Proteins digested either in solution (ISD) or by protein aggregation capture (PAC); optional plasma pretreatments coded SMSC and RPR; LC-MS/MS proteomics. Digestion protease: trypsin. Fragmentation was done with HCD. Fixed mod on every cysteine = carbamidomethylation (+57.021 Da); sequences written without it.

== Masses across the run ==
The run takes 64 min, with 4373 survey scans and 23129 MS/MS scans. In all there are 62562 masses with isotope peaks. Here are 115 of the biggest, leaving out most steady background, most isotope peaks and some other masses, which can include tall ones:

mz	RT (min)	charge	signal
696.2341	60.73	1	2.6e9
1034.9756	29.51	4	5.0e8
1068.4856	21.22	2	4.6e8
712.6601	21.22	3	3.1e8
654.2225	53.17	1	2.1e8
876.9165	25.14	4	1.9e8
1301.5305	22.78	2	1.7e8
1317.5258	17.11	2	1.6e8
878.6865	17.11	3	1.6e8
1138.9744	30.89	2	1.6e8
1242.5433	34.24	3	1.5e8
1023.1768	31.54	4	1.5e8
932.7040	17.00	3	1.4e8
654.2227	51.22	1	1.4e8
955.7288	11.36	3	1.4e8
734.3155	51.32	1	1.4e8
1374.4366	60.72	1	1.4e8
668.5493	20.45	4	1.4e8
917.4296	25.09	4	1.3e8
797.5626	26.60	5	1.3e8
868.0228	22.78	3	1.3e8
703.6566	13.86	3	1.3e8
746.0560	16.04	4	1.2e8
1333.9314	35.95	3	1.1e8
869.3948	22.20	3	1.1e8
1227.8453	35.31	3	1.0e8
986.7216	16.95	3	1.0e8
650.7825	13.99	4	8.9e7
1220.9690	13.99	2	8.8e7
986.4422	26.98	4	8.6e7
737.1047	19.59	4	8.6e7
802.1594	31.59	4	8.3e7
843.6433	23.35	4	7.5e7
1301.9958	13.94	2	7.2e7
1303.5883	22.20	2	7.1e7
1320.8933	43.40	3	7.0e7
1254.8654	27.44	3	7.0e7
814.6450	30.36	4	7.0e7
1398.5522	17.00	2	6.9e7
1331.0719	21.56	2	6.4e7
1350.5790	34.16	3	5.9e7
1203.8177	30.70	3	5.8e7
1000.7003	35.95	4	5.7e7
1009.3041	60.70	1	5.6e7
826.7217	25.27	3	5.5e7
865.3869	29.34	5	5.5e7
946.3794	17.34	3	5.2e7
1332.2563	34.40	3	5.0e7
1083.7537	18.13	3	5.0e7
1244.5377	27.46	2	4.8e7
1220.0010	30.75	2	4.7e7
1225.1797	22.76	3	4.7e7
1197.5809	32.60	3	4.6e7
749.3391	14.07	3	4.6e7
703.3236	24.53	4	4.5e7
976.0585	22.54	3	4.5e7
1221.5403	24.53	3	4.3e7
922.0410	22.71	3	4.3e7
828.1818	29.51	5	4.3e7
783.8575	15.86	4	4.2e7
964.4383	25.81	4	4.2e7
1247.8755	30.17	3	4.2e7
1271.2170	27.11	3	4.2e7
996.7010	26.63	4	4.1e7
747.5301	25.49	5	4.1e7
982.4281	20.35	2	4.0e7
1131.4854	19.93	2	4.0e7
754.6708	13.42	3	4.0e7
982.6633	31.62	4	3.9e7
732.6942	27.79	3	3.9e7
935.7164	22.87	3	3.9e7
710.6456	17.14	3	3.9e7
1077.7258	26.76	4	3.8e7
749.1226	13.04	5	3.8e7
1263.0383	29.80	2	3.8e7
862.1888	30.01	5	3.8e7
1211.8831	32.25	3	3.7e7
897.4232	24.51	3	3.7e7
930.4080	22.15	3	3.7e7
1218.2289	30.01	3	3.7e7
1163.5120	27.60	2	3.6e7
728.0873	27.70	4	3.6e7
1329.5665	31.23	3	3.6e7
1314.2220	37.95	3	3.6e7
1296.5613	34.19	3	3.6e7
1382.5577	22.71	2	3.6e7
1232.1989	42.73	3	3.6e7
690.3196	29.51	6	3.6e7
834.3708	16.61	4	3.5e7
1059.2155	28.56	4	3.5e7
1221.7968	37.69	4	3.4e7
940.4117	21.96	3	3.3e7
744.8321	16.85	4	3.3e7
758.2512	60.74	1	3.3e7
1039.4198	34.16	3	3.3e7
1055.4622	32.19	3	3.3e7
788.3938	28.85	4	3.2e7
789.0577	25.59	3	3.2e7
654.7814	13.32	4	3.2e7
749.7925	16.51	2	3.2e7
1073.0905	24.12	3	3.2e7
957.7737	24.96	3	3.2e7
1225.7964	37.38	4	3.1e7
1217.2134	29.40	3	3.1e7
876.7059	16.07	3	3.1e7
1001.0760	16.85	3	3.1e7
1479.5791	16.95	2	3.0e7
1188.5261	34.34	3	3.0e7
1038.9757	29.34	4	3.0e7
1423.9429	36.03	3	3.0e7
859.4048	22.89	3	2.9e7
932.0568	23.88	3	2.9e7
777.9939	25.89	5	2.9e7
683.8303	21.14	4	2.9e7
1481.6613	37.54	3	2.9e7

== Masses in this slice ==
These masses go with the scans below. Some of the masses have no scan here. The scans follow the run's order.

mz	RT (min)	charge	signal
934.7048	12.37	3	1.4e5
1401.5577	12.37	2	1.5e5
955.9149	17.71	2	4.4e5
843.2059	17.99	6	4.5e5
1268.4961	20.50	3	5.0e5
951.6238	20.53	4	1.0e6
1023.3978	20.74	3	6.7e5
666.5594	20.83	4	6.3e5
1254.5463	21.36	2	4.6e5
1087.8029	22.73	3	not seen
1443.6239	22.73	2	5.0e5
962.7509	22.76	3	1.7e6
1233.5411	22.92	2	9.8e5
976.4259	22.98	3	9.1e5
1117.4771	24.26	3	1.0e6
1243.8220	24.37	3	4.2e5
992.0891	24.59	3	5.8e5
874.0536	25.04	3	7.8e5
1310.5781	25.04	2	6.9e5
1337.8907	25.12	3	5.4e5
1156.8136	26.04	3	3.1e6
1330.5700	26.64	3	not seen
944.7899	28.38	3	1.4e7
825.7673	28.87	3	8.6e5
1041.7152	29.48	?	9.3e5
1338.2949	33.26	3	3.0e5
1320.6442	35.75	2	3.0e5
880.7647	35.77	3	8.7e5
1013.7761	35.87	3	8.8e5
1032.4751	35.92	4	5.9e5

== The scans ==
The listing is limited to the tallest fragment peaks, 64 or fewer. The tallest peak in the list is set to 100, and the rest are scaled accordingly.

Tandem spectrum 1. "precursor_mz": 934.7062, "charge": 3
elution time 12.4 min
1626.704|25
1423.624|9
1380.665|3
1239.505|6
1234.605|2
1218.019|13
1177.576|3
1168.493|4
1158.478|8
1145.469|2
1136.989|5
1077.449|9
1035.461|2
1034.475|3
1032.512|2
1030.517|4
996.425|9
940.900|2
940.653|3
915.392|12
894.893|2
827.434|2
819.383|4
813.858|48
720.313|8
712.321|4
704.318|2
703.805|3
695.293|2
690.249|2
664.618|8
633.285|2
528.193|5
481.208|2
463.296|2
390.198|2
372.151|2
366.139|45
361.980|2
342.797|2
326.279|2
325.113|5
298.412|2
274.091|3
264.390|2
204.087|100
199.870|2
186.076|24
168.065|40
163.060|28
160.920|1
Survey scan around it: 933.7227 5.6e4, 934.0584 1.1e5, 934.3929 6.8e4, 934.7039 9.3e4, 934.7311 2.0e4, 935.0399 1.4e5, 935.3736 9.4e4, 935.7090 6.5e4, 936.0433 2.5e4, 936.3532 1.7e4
Peak identities:
- 390.198: y3
- 633.285: y5
- 720.313: y6
- 819.383: y7
- 1034.475: y9
- 704.318: b7
- 372.151: b4-H2O
- 1145.469: b11-NH3
- 168.065: oxonium HexNAc-2H2O
- 186.076: oxonium HexNAc-H2O
- 204.087: oxonium HexNAc
- 366.139: oxonium HexHexNAc
- 528.193: oxonium Hex2HexNAc
- 664.618: Y3(3+)
- 712.321: Y0(2+)
- 813.858: Y1(2+)
- 915.392: Y2(2+)
- 996.425: Y3(2+)
- 1077.449: Y4(2+)
- 1158.478: Y5(2+)
- 1423.624: Y0
- 1626.704: Y1
Plausible peptides:
  TSN(HexNAc2Hex6)SSQVSNEQDK, 90%

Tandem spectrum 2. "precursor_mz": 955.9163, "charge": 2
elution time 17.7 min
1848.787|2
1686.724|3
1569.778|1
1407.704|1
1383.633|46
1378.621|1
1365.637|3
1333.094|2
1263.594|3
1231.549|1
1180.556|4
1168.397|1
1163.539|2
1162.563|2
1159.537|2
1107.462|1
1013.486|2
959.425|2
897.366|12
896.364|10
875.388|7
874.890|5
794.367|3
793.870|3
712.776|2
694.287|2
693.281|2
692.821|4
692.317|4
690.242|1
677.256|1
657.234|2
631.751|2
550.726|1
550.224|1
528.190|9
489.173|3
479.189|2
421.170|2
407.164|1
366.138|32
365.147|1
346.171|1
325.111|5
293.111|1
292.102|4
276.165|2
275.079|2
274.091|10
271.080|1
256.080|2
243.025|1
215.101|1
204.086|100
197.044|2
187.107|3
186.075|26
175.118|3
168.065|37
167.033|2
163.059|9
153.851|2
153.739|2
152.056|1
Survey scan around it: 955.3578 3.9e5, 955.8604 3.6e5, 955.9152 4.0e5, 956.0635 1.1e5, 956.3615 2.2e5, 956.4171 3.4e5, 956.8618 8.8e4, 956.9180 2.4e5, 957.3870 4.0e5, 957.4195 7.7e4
Peak identities:
- 175.118: y1
- 276.165: y2
- 293.111: b2
- 421.170: b3
- 168.065: oxonium HexNAc-2H2O
- 186.075: oxonium HexNAc-H2O
- 204.086: oxonium HexNAc
- 366.138: oxonium HexHexNAc
- 528.190: oxonium Hex2HexNAc
- 692.317: Y1(2+)
- 793.870: Y2(2+)
- 874.890: Y3(2+)
- 1180.556: Y0
- 1383.633: Y1
- 692.821: Y1(2+) 13C
- 794.367: Y2(2+) 13C
- 875.388: Y3(2+) 13C
Plausible peptides:
  YEQLQNETR carrying about 730 Da of N-glycan of unsettled composition, 90%

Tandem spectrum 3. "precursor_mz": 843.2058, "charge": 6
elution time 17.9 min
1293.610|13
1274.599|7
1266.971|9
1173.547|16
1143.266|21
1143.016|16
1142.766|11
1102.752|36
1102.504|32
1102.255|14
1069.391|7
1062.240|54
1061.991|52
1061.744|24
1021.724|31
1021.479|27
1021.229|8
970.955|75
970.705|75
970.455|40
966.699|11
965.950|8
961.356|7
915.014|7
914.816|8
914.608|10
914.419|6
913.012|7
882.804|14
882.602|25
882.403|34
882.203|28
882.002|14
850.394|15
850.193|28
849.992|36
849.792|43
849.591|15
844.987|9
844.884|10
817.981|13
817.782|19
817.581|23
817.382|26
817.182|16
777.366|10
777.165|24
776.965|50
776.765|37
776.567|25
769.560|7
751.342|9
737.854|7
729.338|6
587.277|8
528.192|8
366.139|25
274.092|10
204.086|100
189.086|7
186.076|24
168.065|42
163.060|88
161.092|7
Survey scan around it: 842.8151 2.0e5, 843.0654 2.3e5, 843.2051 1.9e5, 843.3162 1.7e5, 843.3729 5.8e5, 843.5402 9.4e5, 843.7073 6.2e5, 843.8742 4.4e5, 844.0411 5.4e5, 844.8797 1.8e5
Peak identities: no assignments
Plausible peptides: unassigned

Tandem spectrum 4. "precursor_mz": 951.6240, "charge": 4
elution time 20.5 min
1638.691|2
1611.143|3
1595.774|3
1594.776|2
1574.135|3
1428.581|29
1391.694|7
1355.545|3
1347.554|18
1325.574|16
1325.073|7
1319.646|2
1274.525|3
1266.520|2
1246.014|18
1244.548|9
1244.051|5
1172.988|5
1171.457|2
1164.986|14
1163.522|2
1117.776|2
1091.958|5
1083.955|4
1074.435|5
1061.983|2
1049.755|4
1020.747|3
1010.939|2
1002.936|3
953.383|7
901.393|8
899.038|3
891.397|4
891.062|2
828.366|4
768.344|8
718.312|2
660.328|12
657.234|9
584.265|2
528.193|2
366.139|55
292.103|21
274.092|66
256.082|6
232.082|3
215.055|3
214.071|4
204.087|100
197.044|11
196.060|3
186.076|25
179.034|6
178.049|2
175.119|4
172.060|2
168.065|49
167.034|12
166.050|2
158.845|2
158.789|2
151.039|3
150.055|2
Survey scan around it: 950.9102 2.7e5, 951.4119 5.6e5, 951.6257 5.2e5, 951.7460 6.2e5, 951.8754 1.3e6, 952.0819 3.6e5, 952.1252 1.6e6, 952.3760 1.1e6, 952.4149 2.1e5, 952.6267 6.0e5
Peak identities:
- 175.119: y1
- 584.265: y9(2+)
- 168.065: oxonium HexNAc-2H2O
- 186.076: oxonium HexNAc-H2O
- 204.087: oxonium HexNAc
- 274.092: oxonium NeuAc-H2O
- 292.103: oxonium NeuAc
- 366.139: oxonium HexHexNAc
- 528.193: oxonium Hex2HexNAc
- 657.234: oxonium HexHexNAcNeuAc
- 828.366: Y1(2+)
- 901.393: Y1+Fuc(2+)
- 1002.936: Y2+Fuc(2+)
- 1010.939: Y3(2+)
- 1091.958: Y4(2+)
- 1172.988: Y5(2+)
Plausible peptides:
  RECHFFN(HexNAc4Hex5Fuc1NeuAc2)GTER, 90%

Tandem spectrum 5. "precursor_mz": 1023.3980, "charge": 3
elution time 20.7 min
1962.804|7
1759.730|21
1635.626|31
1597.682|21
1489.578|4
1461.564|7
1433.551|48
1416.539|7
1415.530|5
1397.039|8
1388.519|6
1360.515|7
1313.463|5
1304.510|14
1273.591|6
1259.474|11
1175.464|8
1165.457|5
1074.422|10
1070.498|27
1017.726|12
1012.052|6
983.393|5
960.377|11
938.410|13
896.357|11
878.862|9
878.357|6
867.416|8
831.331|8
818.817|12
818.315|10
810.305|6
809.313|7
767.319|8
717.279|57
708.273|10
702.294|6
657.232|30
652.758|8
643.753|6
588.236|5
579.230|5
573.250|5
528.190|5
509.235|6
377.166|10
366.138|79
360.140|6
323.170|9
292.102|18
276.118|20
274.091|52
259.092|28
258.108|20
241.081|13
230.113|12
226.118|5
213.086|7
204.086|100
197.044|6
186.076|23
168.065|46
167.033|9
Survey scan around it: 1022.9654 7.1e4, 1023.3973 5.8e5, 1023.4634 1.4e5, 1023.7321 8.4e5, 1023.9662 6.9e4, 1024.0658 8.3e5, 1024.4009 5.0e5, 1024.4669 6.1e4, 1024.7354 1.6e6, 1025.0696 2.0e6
Peak identities: no assignments
Plausible peptides: no peptide assigned

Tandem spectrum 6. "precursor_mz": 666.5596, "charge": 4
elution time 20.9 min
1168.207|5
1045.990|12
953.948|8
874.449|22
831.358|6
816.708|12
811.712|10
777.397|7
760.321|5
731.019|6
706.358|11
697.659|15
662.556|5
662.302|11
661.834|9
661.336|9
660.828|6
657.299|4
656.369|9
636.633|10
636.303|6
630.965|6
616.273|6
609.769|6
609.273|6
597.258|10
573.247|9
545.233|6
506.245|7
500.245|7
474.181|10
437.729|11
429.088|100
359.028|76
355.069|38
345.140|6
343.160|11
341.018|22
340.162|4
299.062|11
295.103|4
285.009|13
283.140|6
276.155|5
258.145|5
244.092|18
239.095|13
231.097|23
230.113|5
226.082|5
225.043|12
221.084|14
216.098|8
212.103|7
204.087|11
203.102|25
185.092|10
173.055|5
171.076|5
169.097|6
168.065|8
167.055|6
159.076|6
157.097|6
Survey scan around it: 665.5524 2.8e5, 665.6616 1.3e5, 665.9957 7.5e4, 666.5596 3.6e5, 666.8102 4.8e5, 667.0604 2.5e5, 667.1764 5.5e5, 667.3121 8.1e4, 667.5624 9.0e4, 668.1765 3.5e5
Peak identities:
- 276.155: y2
- 203.102: y3(2+)
- 506.245: y4
- 706.358: y6
- 777.397: y7
- 874.449: y8
- 437.729: y8(2+)
- 953.948: y18(2+)
- 636.303: y18(3+)
- 1045.990: y20(2+)
- 697.659: y20(3+)
- 811.712: y23(3+)
- 231.097: b2
- 345.140: b3
- 474.181: b4
- 573.247: b5
- 831.358: b16(2+)
- 597.258: b17(3+)
- 258.145: y2-H2O
- 609.769: b12-H2O(2+)
- 662.302: precursor-NH3(4+)
- 340.162: int NQP
- 343.160: int NEV
- 636.633: y18(3+) 13C
- 662.556: precursor-NH3(4+) 13C
Plausible peptides:
  TENEVPSPASSHHSSNQPASLTEEK, 99%

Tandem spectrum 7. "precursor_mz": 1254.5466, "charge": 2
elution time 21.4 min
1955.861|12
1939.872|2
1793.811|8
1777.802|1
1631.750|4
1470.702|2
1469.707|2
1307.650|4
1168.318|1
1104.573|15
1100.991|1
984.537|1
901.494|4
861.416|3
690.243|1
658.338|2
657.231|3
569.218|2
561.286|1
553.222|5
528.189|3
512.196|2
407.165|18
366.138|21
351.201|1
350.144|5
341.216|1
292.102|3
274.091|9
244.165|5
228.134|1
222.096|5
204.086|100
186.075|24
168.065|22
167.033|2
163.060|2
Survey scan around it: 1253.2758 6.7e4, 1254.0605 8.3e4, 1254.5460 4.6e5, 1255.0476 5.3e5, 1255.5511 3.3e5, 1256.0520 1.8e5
Peak identities:
- 244.165: y2
- 561.286: y5
- 228.134: b2
- 341.216: b3
- 658.338: b6
- 168.065: oxonium HexNAc-2H2O
- 186.075: oxonium HexNAc-H2O
- 204.086: oxonium HexNAc
- 366.138: oxonium HexHexNAc
- 512.196: oxonium HexHexNAcFuc
- 528.189: oxonium Hex2HexNAc
- 901.494: Y0
- 1104.573: Y1
- 1307.650: Y2
- 1469.707: Y3
- 1631.750: Y4
- 1793.811: Y5
- 1470.702: Y3 13C
Plausible peptides:
  LNLTTDPK with an N-glycan of about 1607 Da, composition not settled, 90%

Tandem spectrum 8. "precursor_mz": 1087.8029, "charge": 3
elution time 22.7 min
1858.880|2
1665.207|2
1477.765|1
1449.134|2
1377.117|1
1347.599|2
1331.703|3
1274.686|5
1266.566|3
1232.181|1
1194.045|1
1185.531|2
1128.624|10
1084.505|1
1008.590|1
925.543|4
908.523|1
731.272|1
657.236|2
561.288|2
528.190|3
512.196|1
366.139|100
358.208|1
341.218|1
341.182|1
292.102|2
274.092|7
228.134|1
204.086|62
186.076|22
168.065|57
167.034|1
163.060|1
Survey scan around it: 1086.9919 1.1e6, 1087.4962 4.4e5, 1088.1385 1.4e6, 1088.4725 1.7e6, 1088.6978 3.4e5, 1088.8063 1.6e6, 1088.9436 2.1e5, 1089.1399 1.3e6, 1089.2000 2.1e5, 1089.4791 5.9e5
Peak identities:
- 358.208: y3
- 341.218: b3
- 341.182: y3-NH3
- 168.065: oxonium HexNAc-2H2O
- 186.076: oxonium HexNAc-H2O
- 204.086: oxonium HexNAc
- 274.092: oxonium NeuAc-H2O
- 292.102: oxonium NeuAc
- 366.139: oxonium HexHexNAc
- 512.196: oxonium HexHexNAcFuc
- 528.190: oxonium Hex2HexNAc
- 657.236: oxonium HexHexNAcNeuAc
- 925.543: Y0
- 1128.624: Y1
- 1274.686: Y1+Fuc
- 1331.703: Y2
- 1477.765: Y2+Fuc
- 228.134: int LN
Plausible peptides:
  LLNINPNK carrying about 2335 Da of N-glycan of unsettled composition, taking the precursor as the M+1 isotope peak, 90%

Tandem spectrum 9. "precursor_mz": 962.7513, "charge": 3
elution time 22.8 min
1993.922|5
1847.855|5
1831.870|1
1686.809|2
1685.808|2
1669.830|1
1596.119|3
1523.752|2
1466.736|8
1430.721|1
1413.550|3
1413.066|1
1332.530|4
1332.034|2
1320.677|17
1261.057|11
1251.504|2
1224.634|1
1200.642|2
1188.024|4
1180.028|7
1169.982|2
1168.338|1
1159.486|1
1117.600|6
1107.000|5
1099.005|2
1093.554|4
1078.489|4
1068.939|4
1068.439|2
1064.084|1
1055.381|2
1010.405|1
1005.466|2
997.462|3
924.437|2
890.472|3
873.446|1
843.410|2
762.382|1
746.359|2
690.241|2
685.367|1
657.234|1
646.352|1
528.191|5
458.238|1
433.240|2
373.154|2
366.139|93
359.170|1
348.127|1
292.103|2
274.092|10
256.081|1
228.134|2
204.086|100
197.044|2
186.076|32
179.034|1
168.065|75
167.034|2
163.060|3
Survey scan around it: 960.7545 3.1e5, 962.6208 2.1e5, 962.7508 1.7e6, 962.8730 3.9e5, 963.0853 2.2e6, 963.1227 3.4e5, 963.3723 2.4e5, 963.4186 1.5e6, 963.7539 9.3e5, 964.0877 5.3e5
Peak identities:
- 433.240: y4
- 646.352: y6
- 890.472: y8
- 228.134: b2
- 685.367: b6
- 873.446: y8-NH3
- 168.065: oxonium HexNAc-2H2O
- 186.076: oxonium HexNAc-H2O
- 204.086: oxonium HexNAc
- 366.139: oxonium HexHexNAc
- 528.191: oxonium Hex2HexNAc
- 762.382: Y2(2+)
- 843.410: Y3(2+)
- 924.437: Y4(2+)
- 1005.466: Y5(2+)
- 1117.600: Y0
- 1320.677: Y1
- 1466.736: Y1+Fuc
- 1523.752: Y2
- 1669.830: Y2+Fuc
- 1685.808: Y3
- 1847.855: Y4
- 359.170: int PFN
- 458.238: int PFNV
- 1686.809: Y3 13C
Plausible peptides:
  VQPFNVTQGK, glycosylated (about 1769 Da of glycan, composition uncertain), 90%

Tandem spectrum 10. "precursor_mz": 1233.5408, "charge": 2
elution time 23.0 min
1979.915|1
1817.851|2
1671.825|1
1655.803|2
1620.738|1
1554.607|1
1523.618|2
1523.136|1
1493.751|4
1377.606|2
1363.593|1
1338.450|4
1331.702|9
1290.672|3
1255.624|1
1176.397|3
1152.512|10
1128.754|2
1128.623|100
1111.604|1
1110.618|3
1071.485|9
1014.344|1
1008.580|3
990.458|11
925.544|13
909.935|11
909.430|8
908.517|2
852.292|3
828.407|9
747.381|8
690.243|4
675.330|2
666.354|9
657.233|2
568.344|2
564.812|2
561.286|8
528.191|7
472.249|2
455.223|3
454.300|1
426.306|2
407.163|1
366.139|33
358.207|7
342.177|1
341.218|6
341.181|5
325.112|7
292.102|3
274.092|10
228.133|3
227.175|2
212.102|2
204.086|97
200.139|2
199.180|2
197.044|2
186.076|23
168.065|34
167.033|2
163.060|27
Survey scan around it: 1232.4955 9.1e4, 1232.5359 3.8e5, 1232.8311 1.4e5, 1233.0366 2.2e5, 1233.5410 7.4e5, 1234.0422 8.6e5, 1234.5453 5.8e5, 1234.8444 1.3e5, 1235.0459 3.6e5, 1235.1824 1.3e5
Peak identities:
- 358.207: y3
- 472.249: y4
- 227.175: b2
- 341.218: b3
- 454.300: b4
- 568.344: b5
- 341.181: y3-NH3
- 455.223: y4-NH3
- 199.180: a2
- 426.306: a4
- 168.065: oxonium HexNAc-2H2O
- 186.076: oxonium HexNAc-H2O
- 204.086: oxonium HexNAc
- 366.139: oxonium HexHexNAc
- 528.191: oxonium Hex2HexNAc
- 564.812: Y1(2+)
- 666.354: Y2(2+)
- 747.381: Y3(2+)
- 828.407: Y4(2+)
- 909.430: Y5(2+)
- 925.544: Y0
- 1128.623: Y1
- 1331.702: Y2
- 1493.751: Y3
- 1655.803: Y4
- 1817.851: Y5
- 200.139: int LN-CO
- 212.102: int NP
- 228.133: int LN
- 342.177: int NIN
- 909.935: Y5(2+) 13C
Plausible peptides:
  LLNINPNK carrying about 1541 Da of N-glycan of unsettled composition, 90%

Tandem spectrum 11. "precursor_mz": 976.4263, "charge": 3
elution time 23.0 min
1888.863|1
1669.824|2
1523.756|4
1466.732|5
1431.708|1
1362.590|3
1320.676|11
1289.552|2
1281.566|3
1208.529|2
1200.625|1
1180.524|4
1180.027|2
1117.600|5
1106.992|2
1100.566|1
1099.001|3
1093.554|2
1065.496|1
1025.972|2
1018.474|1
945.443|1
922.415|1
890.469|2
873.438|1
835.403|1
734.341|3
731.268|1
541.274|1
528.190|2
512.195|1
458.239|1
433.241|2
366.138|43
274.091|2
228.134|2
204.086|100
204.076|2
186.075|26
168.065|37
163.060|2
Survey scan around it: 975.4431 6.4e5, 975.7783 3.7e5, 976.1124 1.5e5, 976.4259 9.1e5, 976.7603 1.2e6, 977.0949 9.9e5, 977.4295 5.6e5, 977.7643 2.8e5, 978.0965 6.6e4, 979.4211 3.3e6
Peak identities:
- 433.241: y4
- 890.469: y8
- 228.134: b2
- 873.438: y8-NH3
- 168.065: oxonium HexNAc-2H2O
- 186.075: oxonium HexNAc-H2O
- 204.086: oxonium HexNAc
- 366.138: oxonium HexHexNAc
- 512.195: oxonium HexHexNAcFuc
- 528.190: oxonium Hex2HexNAc
- 835.403: Y2+Fuc(2+)
- 1117.600: Y0
- 1320.676: Y1
- 1466.732: Y1+Fuc
- 1523.756: Y2
- 1669.824: Y2+Fuc
- 458.239: int PFNV
Plausible peptides:
  VQPFN(HexNAc5Hex4Fuc1)VTQGK, 90%

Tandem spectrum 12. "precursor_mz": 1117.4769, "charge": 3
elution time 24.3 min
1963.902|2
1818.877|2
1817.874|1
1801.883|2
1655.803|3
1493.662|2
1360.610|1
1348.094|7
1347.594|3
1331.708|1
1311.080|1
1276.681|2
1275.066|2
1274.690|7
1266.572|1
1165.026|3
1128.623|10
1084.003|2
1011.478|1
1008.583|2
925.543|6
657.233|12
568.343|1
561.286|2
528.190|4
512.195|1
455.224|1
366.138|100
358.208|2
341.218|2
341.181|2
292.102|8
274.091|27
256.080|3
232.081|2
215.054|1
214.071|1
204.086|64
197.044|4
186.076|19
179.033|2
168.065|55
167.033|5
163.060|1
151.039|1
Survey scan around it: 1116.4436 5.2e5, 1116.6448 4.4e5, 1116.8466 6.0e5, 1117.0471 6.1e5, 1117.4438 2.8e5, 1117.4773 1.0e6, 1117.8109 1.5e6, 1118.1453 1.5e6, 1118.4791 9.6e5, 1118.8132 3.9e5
Peak identities:
- 358.208: y3
- 341.218: b3
- 568.343: b5
- 341.181: y3-NH3
- 455.224: y4-NH3
- 168.065: oxonium HexNAc-2H2O
- 186.076: oxonium HexNAc-H2O
- 204.086: oxonium HexNAc
- 274.091: oxonium NeuAc-H2O
- 292.102: oxonium NeuAc
- 366.138: oxonium HexHexNAc
- 512.195: oxonium HexHexNAcFuc
- 528.190: oxonium Hex2HexNAc
- 657.233: oxonium HexHexNAcNeuAc
- 925.543: Y0
- 1128.623: Y1
- 1274.690: Y1+Fuc
- 1331.708: Y2
- 1655.803: Y4
- 1817.874: Y5
- 1818.877: Y5 13C
Plausible peptides:
  LLNINPN(HexNAc5Hex6Fuc1NeuAc1)K, 90%

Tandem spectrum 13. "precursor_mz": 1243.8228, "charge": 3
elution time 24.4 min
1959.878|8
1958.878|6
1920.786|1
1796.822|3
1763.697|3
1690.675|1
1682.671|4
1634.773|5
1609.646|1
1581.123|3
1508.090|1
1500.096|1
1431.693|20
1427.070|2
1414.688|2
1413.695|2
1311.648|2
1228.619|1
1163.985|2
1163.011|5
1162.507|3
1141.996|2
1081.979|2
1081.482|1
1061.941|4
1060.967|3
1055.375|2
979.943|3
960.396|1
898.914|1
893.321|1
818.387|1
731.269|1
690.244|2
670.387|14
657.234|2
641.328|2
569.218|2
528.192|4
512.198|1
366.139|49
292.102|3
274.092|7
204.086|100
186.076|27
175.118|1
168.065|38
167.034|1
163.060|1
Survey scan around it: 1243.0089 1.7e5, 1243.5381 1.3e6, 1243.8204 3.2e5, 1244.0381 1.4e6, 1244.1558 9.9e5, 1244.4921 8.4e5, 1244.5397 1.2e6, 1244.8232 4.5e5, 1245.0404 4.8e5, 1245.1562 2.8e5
Peak identities: no assignments
Plausible peptides: not identified

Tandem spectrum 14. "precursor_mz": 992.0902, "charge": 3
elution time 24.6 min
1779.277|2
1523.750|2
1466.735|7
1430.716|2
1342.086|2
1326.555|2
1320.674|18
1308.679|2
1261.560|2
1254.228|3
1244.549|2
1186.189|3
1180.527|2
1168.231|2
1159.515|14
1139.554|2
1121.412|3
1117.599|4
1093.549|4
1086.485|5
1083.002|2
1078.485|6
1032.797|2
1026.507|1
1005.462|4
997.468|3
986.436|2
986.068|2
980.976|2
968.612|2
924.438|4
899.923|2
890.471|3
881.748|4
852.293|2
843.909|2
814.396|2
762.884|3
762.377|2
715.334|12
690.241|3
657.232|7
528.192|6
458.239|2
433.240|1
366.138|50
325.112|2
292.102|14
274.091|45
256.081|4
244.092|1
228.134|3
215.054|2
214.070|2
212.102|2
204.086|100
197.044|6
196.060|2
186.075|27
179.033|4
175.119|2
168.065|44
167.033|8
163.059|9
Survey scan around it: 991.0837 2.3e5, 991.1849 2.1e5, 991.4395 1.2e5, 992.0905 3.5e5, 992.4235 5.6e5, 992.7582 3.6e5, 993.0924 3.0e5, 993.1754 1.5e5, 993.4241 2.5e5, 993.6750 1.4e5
Peak identities:
- 433.240: y4
- 890.471: y8
- 228.134: b2
- 168.065: oxonium HexNAc-2H2O
- 186.075: oxonium HexNAc-H2O
- 204.086: oxonium HexNAc
- 274.091: oxonium NeuAc-H2O
- 292.102: oxonium NeuAc
- 366.138: oxonium HexHexNAc
- 528.192: oxonium Hex2HexNAc
- 657.232: oxonium HexHexNAcNeuAc
- 762.377: Y2(2+)
- 924.438: Y4(2+)
- 1005.462: Y5(2+)
- 1117.599: Y0
- 1320.674: Y1
- 1466.735: Y1+Fuc
- 1523.750: Y2
- 458.239: int PFNV
- 762.884: Y2(2+) 13C
Plausible peptides:
  VQPFN(HexNAc3Hex5Fuc1NeuAc1)VTQGK, 90%

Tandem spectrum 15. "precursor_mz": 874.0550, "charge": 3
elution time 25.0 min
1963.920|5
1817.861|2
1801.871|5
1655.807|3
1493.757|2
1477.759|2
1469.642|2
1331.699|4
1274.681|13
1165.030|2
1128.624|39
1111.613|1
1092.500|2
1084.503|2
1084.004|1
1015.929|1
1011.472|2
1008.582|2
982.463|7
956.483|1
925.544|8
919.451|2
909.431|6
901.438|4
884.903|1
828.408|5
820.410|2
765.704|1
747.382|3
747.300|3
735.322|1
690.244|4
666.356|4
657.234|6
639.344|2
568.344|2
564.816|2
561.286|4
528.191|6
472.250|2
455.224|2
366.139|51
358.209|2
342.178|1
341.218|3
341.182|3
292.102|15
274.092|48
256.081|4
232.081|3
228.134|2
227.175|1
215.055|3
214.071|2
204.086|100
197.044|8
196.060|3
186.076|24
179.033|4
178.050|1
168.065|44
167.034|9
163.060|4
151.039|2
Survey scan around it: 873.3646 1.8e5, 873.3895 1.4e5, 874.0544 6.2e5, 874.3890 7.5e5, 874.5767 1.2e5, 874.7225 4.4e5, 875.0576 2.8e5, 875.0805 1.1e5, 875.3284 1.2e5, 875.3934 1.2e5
Peak identities:
- 358.209: y3
- 472.250: y4
- 227.175: b2
- 341.218: b3
- 568.344: b5
- 341.182: y3-NH3
- 455.224: y4-NH3
- 168.065: oxonium HexNAc-2H2O
- 186.076: oxonium HexNAc-H2O
- 204.086: oxonium HexNAc
- 274.092: oxonium NeuAc-H2O
- 292.102: oxonium NeuAc
- 366.139: oxonium HexHexNAc
- 528.191: oxonium Hex2HexNAc
- 564.816: Y1(2+)
- 657.234: oxonium HexHexNAcNeuAc
- 666.356: Y2(2+)
- 747.382: Y3(2+)
- 828.408: Y4(2+)
- 909.431: Y5(2+)
- 925.544: Y0
- 1128.624: Y1
- 1274.681: Y1+Fuc
- 1331.699: Y2
- 1477.759: Y2+Fuc
- 1493.757: Y3
- 1655.807: Y4
- 1817.861: Y5
- 228.134: int LN
- 342.178: int NIN
Plausible peptides:
  LLNINPN(HexNAc3Hex4Fuc1NeuAc1)K, 90%

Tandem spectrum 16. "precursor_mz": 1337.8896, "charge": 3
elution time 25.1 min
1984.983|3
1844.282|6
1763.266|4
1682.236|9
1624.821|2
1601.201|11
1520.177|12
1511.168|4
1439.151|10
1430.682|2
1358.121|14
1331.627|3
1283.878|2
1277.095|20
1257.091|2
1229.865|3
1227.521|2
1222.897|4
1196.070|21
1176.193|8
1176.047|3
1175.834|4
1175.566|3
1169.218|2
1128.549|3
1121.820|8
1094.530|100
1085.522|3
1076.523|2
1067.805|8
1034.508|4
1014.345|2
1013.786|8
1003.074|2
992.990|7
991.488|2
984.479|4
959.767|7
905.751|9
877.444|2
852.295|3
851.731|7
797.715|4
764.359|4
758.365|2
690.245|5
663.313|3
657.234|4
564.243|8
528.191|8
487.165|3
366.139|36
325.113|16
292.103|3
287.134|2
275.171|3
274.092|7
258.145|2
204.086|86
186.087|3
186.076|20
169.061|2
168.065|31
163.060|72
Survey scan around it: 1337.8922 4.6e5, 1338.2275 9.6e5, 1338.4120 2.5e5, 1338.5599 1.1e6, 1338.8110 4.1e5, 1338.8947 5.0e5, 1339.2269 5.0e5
Peak identities:
- 275.171: y2
- 564.243: y4
- 663.313: y5
- 764.359: y6
- 877.444: y7
- 991.488: y8
- 1128.549: y9
- 186.087: b2
- 287.134: b3
- 758.365: b8
- 258.145: y2-NH3
- 169.061: b2-NH3
- 168.065: oxonium HexNAc-2H2O
- 186.076: oxonium HexNAc-H2O
- 204.086: oxonium HexNAc
- 366.139: oxonium HexHexNAc
- 528.191: oxonium Hex2HexNAc
- 797.715: Y2(3+)
- 851.731: Y3(3+)
- 905.751: Y4(3+)
- 959.767: Y5(3+)
- 992.990: Y0(2+)
- 1094.530: Y1(2+)
- 1196.070: Y2(2+)
- 1277.095: Y3(2+)
- 1358.121: Y4(2+)
- 1439.151: Y5(2+)
- 1984.983: Y0
Plausible peptides:
  GQTAESLAVHNITVCEQK plus an N-glycan near 2027 Da; its composition is open, 90%

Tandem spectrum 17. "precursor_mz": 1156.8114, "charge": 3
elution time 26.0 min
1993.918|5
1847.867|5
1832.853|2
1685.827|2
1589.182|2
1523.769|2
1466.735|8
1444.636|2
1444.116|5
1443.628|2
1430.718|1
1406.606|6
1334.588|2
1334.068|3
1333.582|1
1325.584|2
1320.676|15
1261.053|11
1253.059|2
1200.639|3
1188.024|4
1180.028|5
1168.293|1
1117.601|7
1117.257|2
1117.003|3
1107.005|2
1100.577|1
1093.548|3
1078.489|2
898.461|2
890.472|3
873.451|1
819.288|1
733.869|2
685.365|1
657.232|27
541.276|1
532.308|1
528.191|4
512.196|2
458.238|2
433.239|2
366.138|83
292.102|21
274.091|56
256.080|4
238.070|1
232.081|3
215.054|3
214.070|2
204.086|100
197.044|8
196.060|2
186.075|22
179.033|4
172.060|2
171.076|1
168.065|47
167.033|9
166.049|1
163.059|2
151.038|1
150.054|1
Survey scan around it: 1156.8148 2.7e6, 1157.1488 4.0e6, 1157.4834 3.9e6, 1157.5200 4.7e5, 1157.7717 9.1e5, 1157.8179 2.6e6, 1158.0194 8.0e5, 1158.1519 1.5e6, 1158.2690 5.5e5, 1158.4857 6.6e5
Peak identities:
- 433.239: y4
- 532.308: y5
- 890.472: y8
- 685.365: b6
- 873.451: y8-NH3
- 168.065: oxonium HexNAc-2H2O
- 186.075: oxonium HexNAc-H2O
- 204.086: oxonium HexNAc
- 274.091: oxonium NeuAc-H2O
- 292.102: oxonium NeuAc
- 366.138: oxonium HexHexNAc
- 512.196: oxonium HexHexNAcFuc
- 528.191: oxonium Hex2HexNAc
- 657.232: oxonium HexHexNAcNeuAc
- 733.869: Y1+Fuc(2+)
- 1117.601: Y0
- 1320.676: Y1
- 1466.735: Y1+Fuc
- 1523.769: Y2
- 1685.827: Y3
- 1847.867: Y4
- 458.238: int PFNV
Plausible peptides:
  VQPFN(HexNAc4Hex5Fuc1NeuAc2)VTQGK, 90%

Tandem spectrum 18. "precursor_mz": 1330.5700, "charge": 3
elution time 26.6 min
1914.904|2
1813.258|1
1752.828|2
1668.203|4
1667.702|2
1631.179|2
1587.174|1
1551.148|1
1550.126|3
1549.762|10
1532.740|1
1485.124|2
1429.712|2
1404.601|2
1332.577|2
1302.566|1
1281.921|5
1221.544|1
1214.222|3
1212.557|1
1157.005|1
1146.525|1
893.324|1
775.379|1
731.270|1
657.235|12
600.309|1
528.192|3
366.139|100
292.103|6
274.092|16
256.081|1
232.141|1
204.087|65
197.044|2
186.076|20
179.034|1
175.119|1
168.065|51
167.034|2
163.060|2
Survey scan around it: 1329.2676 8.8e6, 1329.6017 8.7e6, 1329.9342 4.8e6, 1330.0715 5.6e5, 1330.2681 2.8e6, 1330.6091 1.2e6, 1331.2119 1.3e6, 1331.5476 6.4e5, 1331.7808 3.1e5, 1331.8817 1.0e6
Peak identities: no assignments
Plausible peptides: no confident match

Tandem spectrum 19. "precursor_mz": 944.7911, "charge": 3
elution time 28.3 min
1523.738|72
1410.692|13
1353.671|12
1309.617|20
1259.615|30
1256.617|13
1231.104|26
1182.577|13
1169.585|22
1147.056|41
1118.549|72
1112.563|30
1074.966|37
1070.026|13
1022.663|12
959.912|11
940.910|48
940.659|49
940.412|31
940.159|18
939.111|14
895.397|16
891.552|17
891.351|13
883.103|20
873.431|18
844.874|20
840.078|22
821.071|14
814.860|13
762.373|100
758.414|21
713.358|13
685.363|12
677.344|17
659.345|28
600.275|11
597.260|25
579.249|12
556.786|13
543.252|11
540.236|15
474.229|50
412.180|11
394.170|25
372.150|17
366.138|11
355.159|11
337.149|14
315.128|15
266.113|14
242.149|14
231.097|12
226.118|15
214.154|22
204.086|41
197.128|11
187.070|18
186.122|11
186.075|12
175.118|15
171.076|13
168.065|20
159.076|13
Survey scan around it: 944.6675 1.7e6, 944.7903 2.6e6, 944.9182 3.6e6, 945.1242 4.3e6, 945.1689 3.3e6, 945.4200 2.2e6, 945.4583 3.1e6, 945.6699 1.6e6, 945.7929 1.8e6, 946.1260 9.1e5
Peak identities:
- 175.118: y1
- 1410.692: y13
- 1309.617: b12
- 1523.738: b14
- 762.373: b14(2+)
- 171.076: b2-CH4SO
- 597.260: b11-NH3(2+)
- 939.111: precursor-NH3(3+)
Plausible peptides:
  M(ox)SAGQALDHPWVITMAAGSSM(ox)KNLQR, 35%
  M(ox)SAGQALDHPWVITM(ox)AAGSSMKNLQR, 25%
The site of the modification is ambiguous.

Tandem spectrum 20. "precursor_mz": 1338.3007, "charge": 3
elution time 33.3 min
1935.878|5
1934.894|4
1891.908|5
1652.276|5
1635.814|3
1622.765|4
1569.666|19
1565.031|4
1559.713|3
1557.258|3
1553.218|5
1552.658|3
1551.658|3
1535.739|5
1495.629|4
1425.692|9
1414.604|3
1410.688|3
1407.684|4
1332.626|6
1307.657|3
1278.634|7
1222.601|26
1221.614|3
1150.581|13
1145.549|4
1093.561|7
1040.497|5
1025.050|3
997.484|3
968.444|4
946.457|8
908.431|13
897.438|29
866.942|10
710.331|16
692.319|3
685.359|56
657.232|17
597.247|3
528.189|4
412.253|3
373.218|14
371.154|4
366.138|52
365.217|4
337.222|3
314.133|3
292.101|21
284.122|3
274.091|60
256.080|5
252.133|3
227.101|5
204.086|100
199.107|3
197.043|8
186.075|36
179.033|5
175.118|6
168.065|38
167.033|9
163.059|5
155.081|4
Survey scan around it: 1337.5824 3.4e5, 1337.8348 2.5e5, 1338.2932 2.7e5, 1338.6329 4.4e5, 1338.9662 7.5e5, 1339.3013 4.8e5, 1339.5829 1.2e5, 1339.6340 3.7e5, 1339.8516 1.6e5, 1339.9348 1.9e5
Peak identities:
- 175.118: y1
- 373.218: y3
- 685.359: y6
- 897.438: y8
- 1093.561: y10
- 1150.581: y11
- 1221.614: y12
- 1278.634: y13
- 1407.684: y14
- 1535.739: y15
- 1622.765: y16
- 1891.908: y19
- 946.457: y19(2+)
- 1040.497: y21(2+)
- 1222.601: y25(2+)
- 1553.218: y31(2+)
- 1652.276: y33(2+)
- 155.081: b2
- 284.122: b3
- 371.154: b4
- 597.247: b6
- 710.331: b7
- 908.431: b9
- 1569.666: b15
- 692.319: b7-H2O
- 1551.658: b15-H2O
- 252.133: int PPG
- 314.133: int PES
- 365.217: int PPGL
- 1552.658: b15-H2O 13C
Plausible peptides:
  GPESPELPTPSENSM(ox)PPGLSTPTASQEGAGPVPDPSQPTR, 99%

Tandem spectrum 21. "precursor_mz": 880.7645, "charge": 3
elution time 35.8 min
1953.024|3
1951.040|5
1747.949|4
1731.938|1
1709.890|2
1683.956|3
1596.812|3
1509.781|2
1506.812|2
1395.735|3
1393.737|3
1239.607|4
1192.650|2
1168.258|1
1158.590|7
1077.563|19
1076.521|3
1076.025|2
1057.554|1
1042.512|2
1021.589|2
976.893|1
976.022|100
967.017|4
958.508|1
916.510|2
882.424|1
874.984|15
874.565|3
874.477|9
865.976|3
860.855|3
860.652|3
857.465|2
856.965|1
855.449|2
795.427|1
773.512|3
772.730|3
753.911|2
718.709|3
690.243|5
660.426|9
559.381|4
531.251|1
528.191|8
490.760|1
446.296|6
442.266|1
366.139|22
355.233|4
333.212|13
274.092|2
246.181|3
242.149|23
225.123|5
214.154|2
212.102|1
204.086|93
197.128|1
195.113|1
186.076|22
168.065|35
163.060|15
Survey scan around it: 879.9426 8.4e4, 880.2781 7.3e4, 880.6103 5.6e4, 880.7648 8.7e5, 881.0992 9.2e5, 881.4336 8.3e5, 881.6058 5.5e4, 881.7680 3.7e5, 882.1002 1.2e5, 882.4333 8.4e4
Peak identities:
- 246.181: y2
- 333.212: y3
- 446.296: y4
- 559.381: y5
- 660.426: y6
- 773.512: y7
- 874.565: y8
- 1021.589: y9
- 1192.650: y11
- 1393.737: y13
- 1506.812: y14
- 753.911: y14(2+)
- 242.149: b2
- 355.233: b3
- 442.266: b4
- 225.123: b2-NH3
- 214.154: a2
- 168.065: oxonium HexNAc-2H2O
- 186.076: oxonium HexNAc-H2O
- 204.086: oxonium HexNAc
- 366.139: oxonium HexHexNAc
- 528.191: oxonium Hex2HexNAc
- 718.709: Y2(3+)
- 772.730: Y3(3+)
- 874.477: Y0(2+)
- 976.022: Y1(2+)
- 1077.563: Y2(2+)
- 1158.590: Y3(2+)
- 1239.607: Y4(2+)
- 1747.949: Y0
- 1951.040: Y1
- 874.984: Y0(2+) 13C
Plausible peptides:
  LQLSNGN(HexNAc2Hex3)M(ox)TLTLLSVK, 90%

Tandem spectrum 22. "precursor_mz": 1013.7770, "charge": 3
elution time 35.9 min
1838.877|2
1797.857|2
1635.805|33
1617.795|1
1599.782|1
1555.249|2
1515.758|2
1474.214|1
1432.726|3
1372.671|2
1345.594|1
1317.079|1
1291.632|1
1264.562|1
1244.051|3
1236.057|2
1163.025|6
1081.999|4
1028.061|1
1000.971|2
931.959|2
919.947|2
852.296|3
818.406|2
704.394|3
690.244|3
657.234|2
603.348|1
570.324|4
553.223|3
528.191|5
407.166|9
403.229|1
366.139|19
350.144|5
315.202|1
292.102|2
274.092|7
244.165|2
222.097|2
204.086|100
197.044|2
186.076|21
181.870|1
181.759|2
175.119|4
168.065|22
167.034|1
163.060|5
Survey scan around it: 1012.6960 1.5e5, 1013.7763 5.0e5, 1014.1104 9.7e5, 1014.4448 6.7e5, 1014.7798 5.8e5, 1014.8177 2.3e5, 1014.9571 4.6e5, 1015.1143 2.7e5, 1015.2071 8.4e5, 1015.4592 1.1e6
Peak identities:
- 175.119: y1
- 403.229: y3
- 603.348: y5
- 704.394: y6
- 168.065: oxonium HexNAc-2H2O
- 186.076: oxonium HexNAc-H2O
- 204.086: oxonium HexNAc
- 366.139: oxonium HexHexNAc
- 528.191: oxonium Hex2HexNAc
- 818.406: Y1(2+)
- 919.947: Y2(2+)
- 1000.971: Y3(2+)
- 1081.999: Y4(2+)
- 1163.025: Y5(2+)
- 1432.726: Y0
- 1635.805: Y1
- 1838.877: Y2
Plausible peptides:
  DTGELNVTSILDR carrying about 1607 Da of N-glycan of unsettled composition, 90%

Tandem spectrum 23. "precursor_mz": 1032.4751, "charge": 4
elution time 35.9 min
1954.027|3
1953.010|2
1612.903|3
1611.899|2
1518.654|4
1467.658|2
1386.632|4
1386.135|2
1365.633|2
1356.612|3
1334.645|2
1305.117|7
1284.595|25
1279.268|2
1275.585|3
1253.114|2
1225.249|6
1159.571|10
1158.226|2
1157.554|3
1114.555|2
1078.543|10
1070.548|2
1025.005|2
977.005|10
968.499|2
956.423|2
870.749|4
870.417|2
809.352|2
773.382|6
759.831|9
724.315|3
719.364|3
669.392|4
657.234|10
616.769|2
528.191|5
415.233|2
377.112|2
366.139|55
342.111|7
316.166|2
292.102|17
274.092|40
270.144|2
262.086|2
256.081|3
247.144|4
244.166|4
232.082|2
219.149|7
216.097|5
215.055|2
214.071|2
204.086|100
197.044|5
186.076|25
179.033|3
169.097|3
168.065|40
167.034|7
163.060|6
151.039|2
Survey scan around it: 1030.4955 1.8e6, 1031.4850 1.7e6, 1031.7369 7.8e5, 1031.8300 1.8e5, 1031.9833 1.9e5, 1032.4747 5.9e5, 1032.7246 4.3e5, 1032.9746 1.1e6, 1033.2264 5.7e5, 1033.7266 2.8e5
Peak identities: no assignments
Plausible peptides: unidentified

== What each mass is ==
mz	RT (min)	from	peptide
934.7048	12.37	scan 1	TSN(HexNAc2Hex6)SSQVSNEQDK
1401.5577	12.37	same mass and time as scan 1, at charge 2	TSN(HexNAc2Hex6)SSQVSNEQDK
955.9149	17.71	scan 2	YEQLQNETR plus an N-glycan near 730 Da; its composition is open
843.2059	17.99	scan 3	unlabelled
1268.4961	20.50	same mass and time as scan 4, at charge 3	RECHFFN(HexNAc4Hex5Fuc1NeuAc2)GTER
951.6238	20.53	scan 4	RECHFFN(HexNAc4Hex5Fuc1NeuAc2)GTER
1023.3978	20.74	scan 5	unlabelled
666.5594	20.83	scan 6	TENEVPSPASSHHSSNQPASLTEEK
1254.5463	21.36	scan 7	LNLTTDPK, glycosylated (about 1607 Da of glycan, composition uncertain)
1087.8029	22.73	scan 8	LLNINPNK with an N-glycan of about 2335 Da, composition not settled, taking the precursor as the M+1 isotope peak
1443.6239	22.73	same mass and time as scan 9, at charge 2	VQPFNVTQGK with an N-glycan of about 1769 Da, composition not settled
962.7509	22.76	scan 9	VQPFNVTQGK plus an N-glycan near 1769 Da; its composition is open
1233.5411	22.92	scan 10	LLNINPNK with an N-glycan of about 1541 Da, composition not settled
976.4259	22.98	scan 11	VQPFN(HexNAc5Hex4Fuc1)VTQGK
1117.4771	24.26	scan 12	LLNINPN(HexNAc5Hex6Fuc1NeuAc1)K
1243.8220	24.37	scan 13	unlabelled
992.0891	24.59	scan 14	VQPFN(HexNAc3Hex5Fuc1NeuAc1)VTQGK
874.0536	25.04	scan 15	LLNINPN(HexNAc3Hex4Fuc1NeuAc1)K
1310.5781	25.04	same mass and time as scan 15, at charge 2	LLNINPN(HexNAc3Hex4Fuc1NeuAc1)K
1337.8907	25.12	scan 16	GQTAESLAVHNITVCEQK carrying about 2027 Da of N-glycan of unsettled composition
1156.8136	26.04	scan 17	VQPFN(HexNAc4Hex5Fuc1NeuAc2)VTQGK
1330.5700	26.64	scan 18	unlabelled
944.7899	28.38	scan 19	M(ox)SAGQALDHPWVITMAAGSSM(ox)KNLQR (only a guess)
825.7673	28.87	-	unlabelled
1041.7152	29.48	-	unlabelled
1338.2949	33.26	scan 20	GPESPELPTPSENSM(ox)PPGLSTPTASQEGAGPVPDPSQPTR
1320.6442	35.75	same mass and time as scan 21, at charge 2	LQLSNGN(HexNAc2Hex3)M(ox)TLTLLSVK
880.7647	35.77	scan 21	LQLSNGN(HexNAc2Hex3)M(ox)TLTLLSVK
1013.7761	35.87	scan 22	DTGELNVTSILDR carrying about 1607 Da of N-glycan of unsettled composition
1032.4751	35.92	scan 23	unlabelled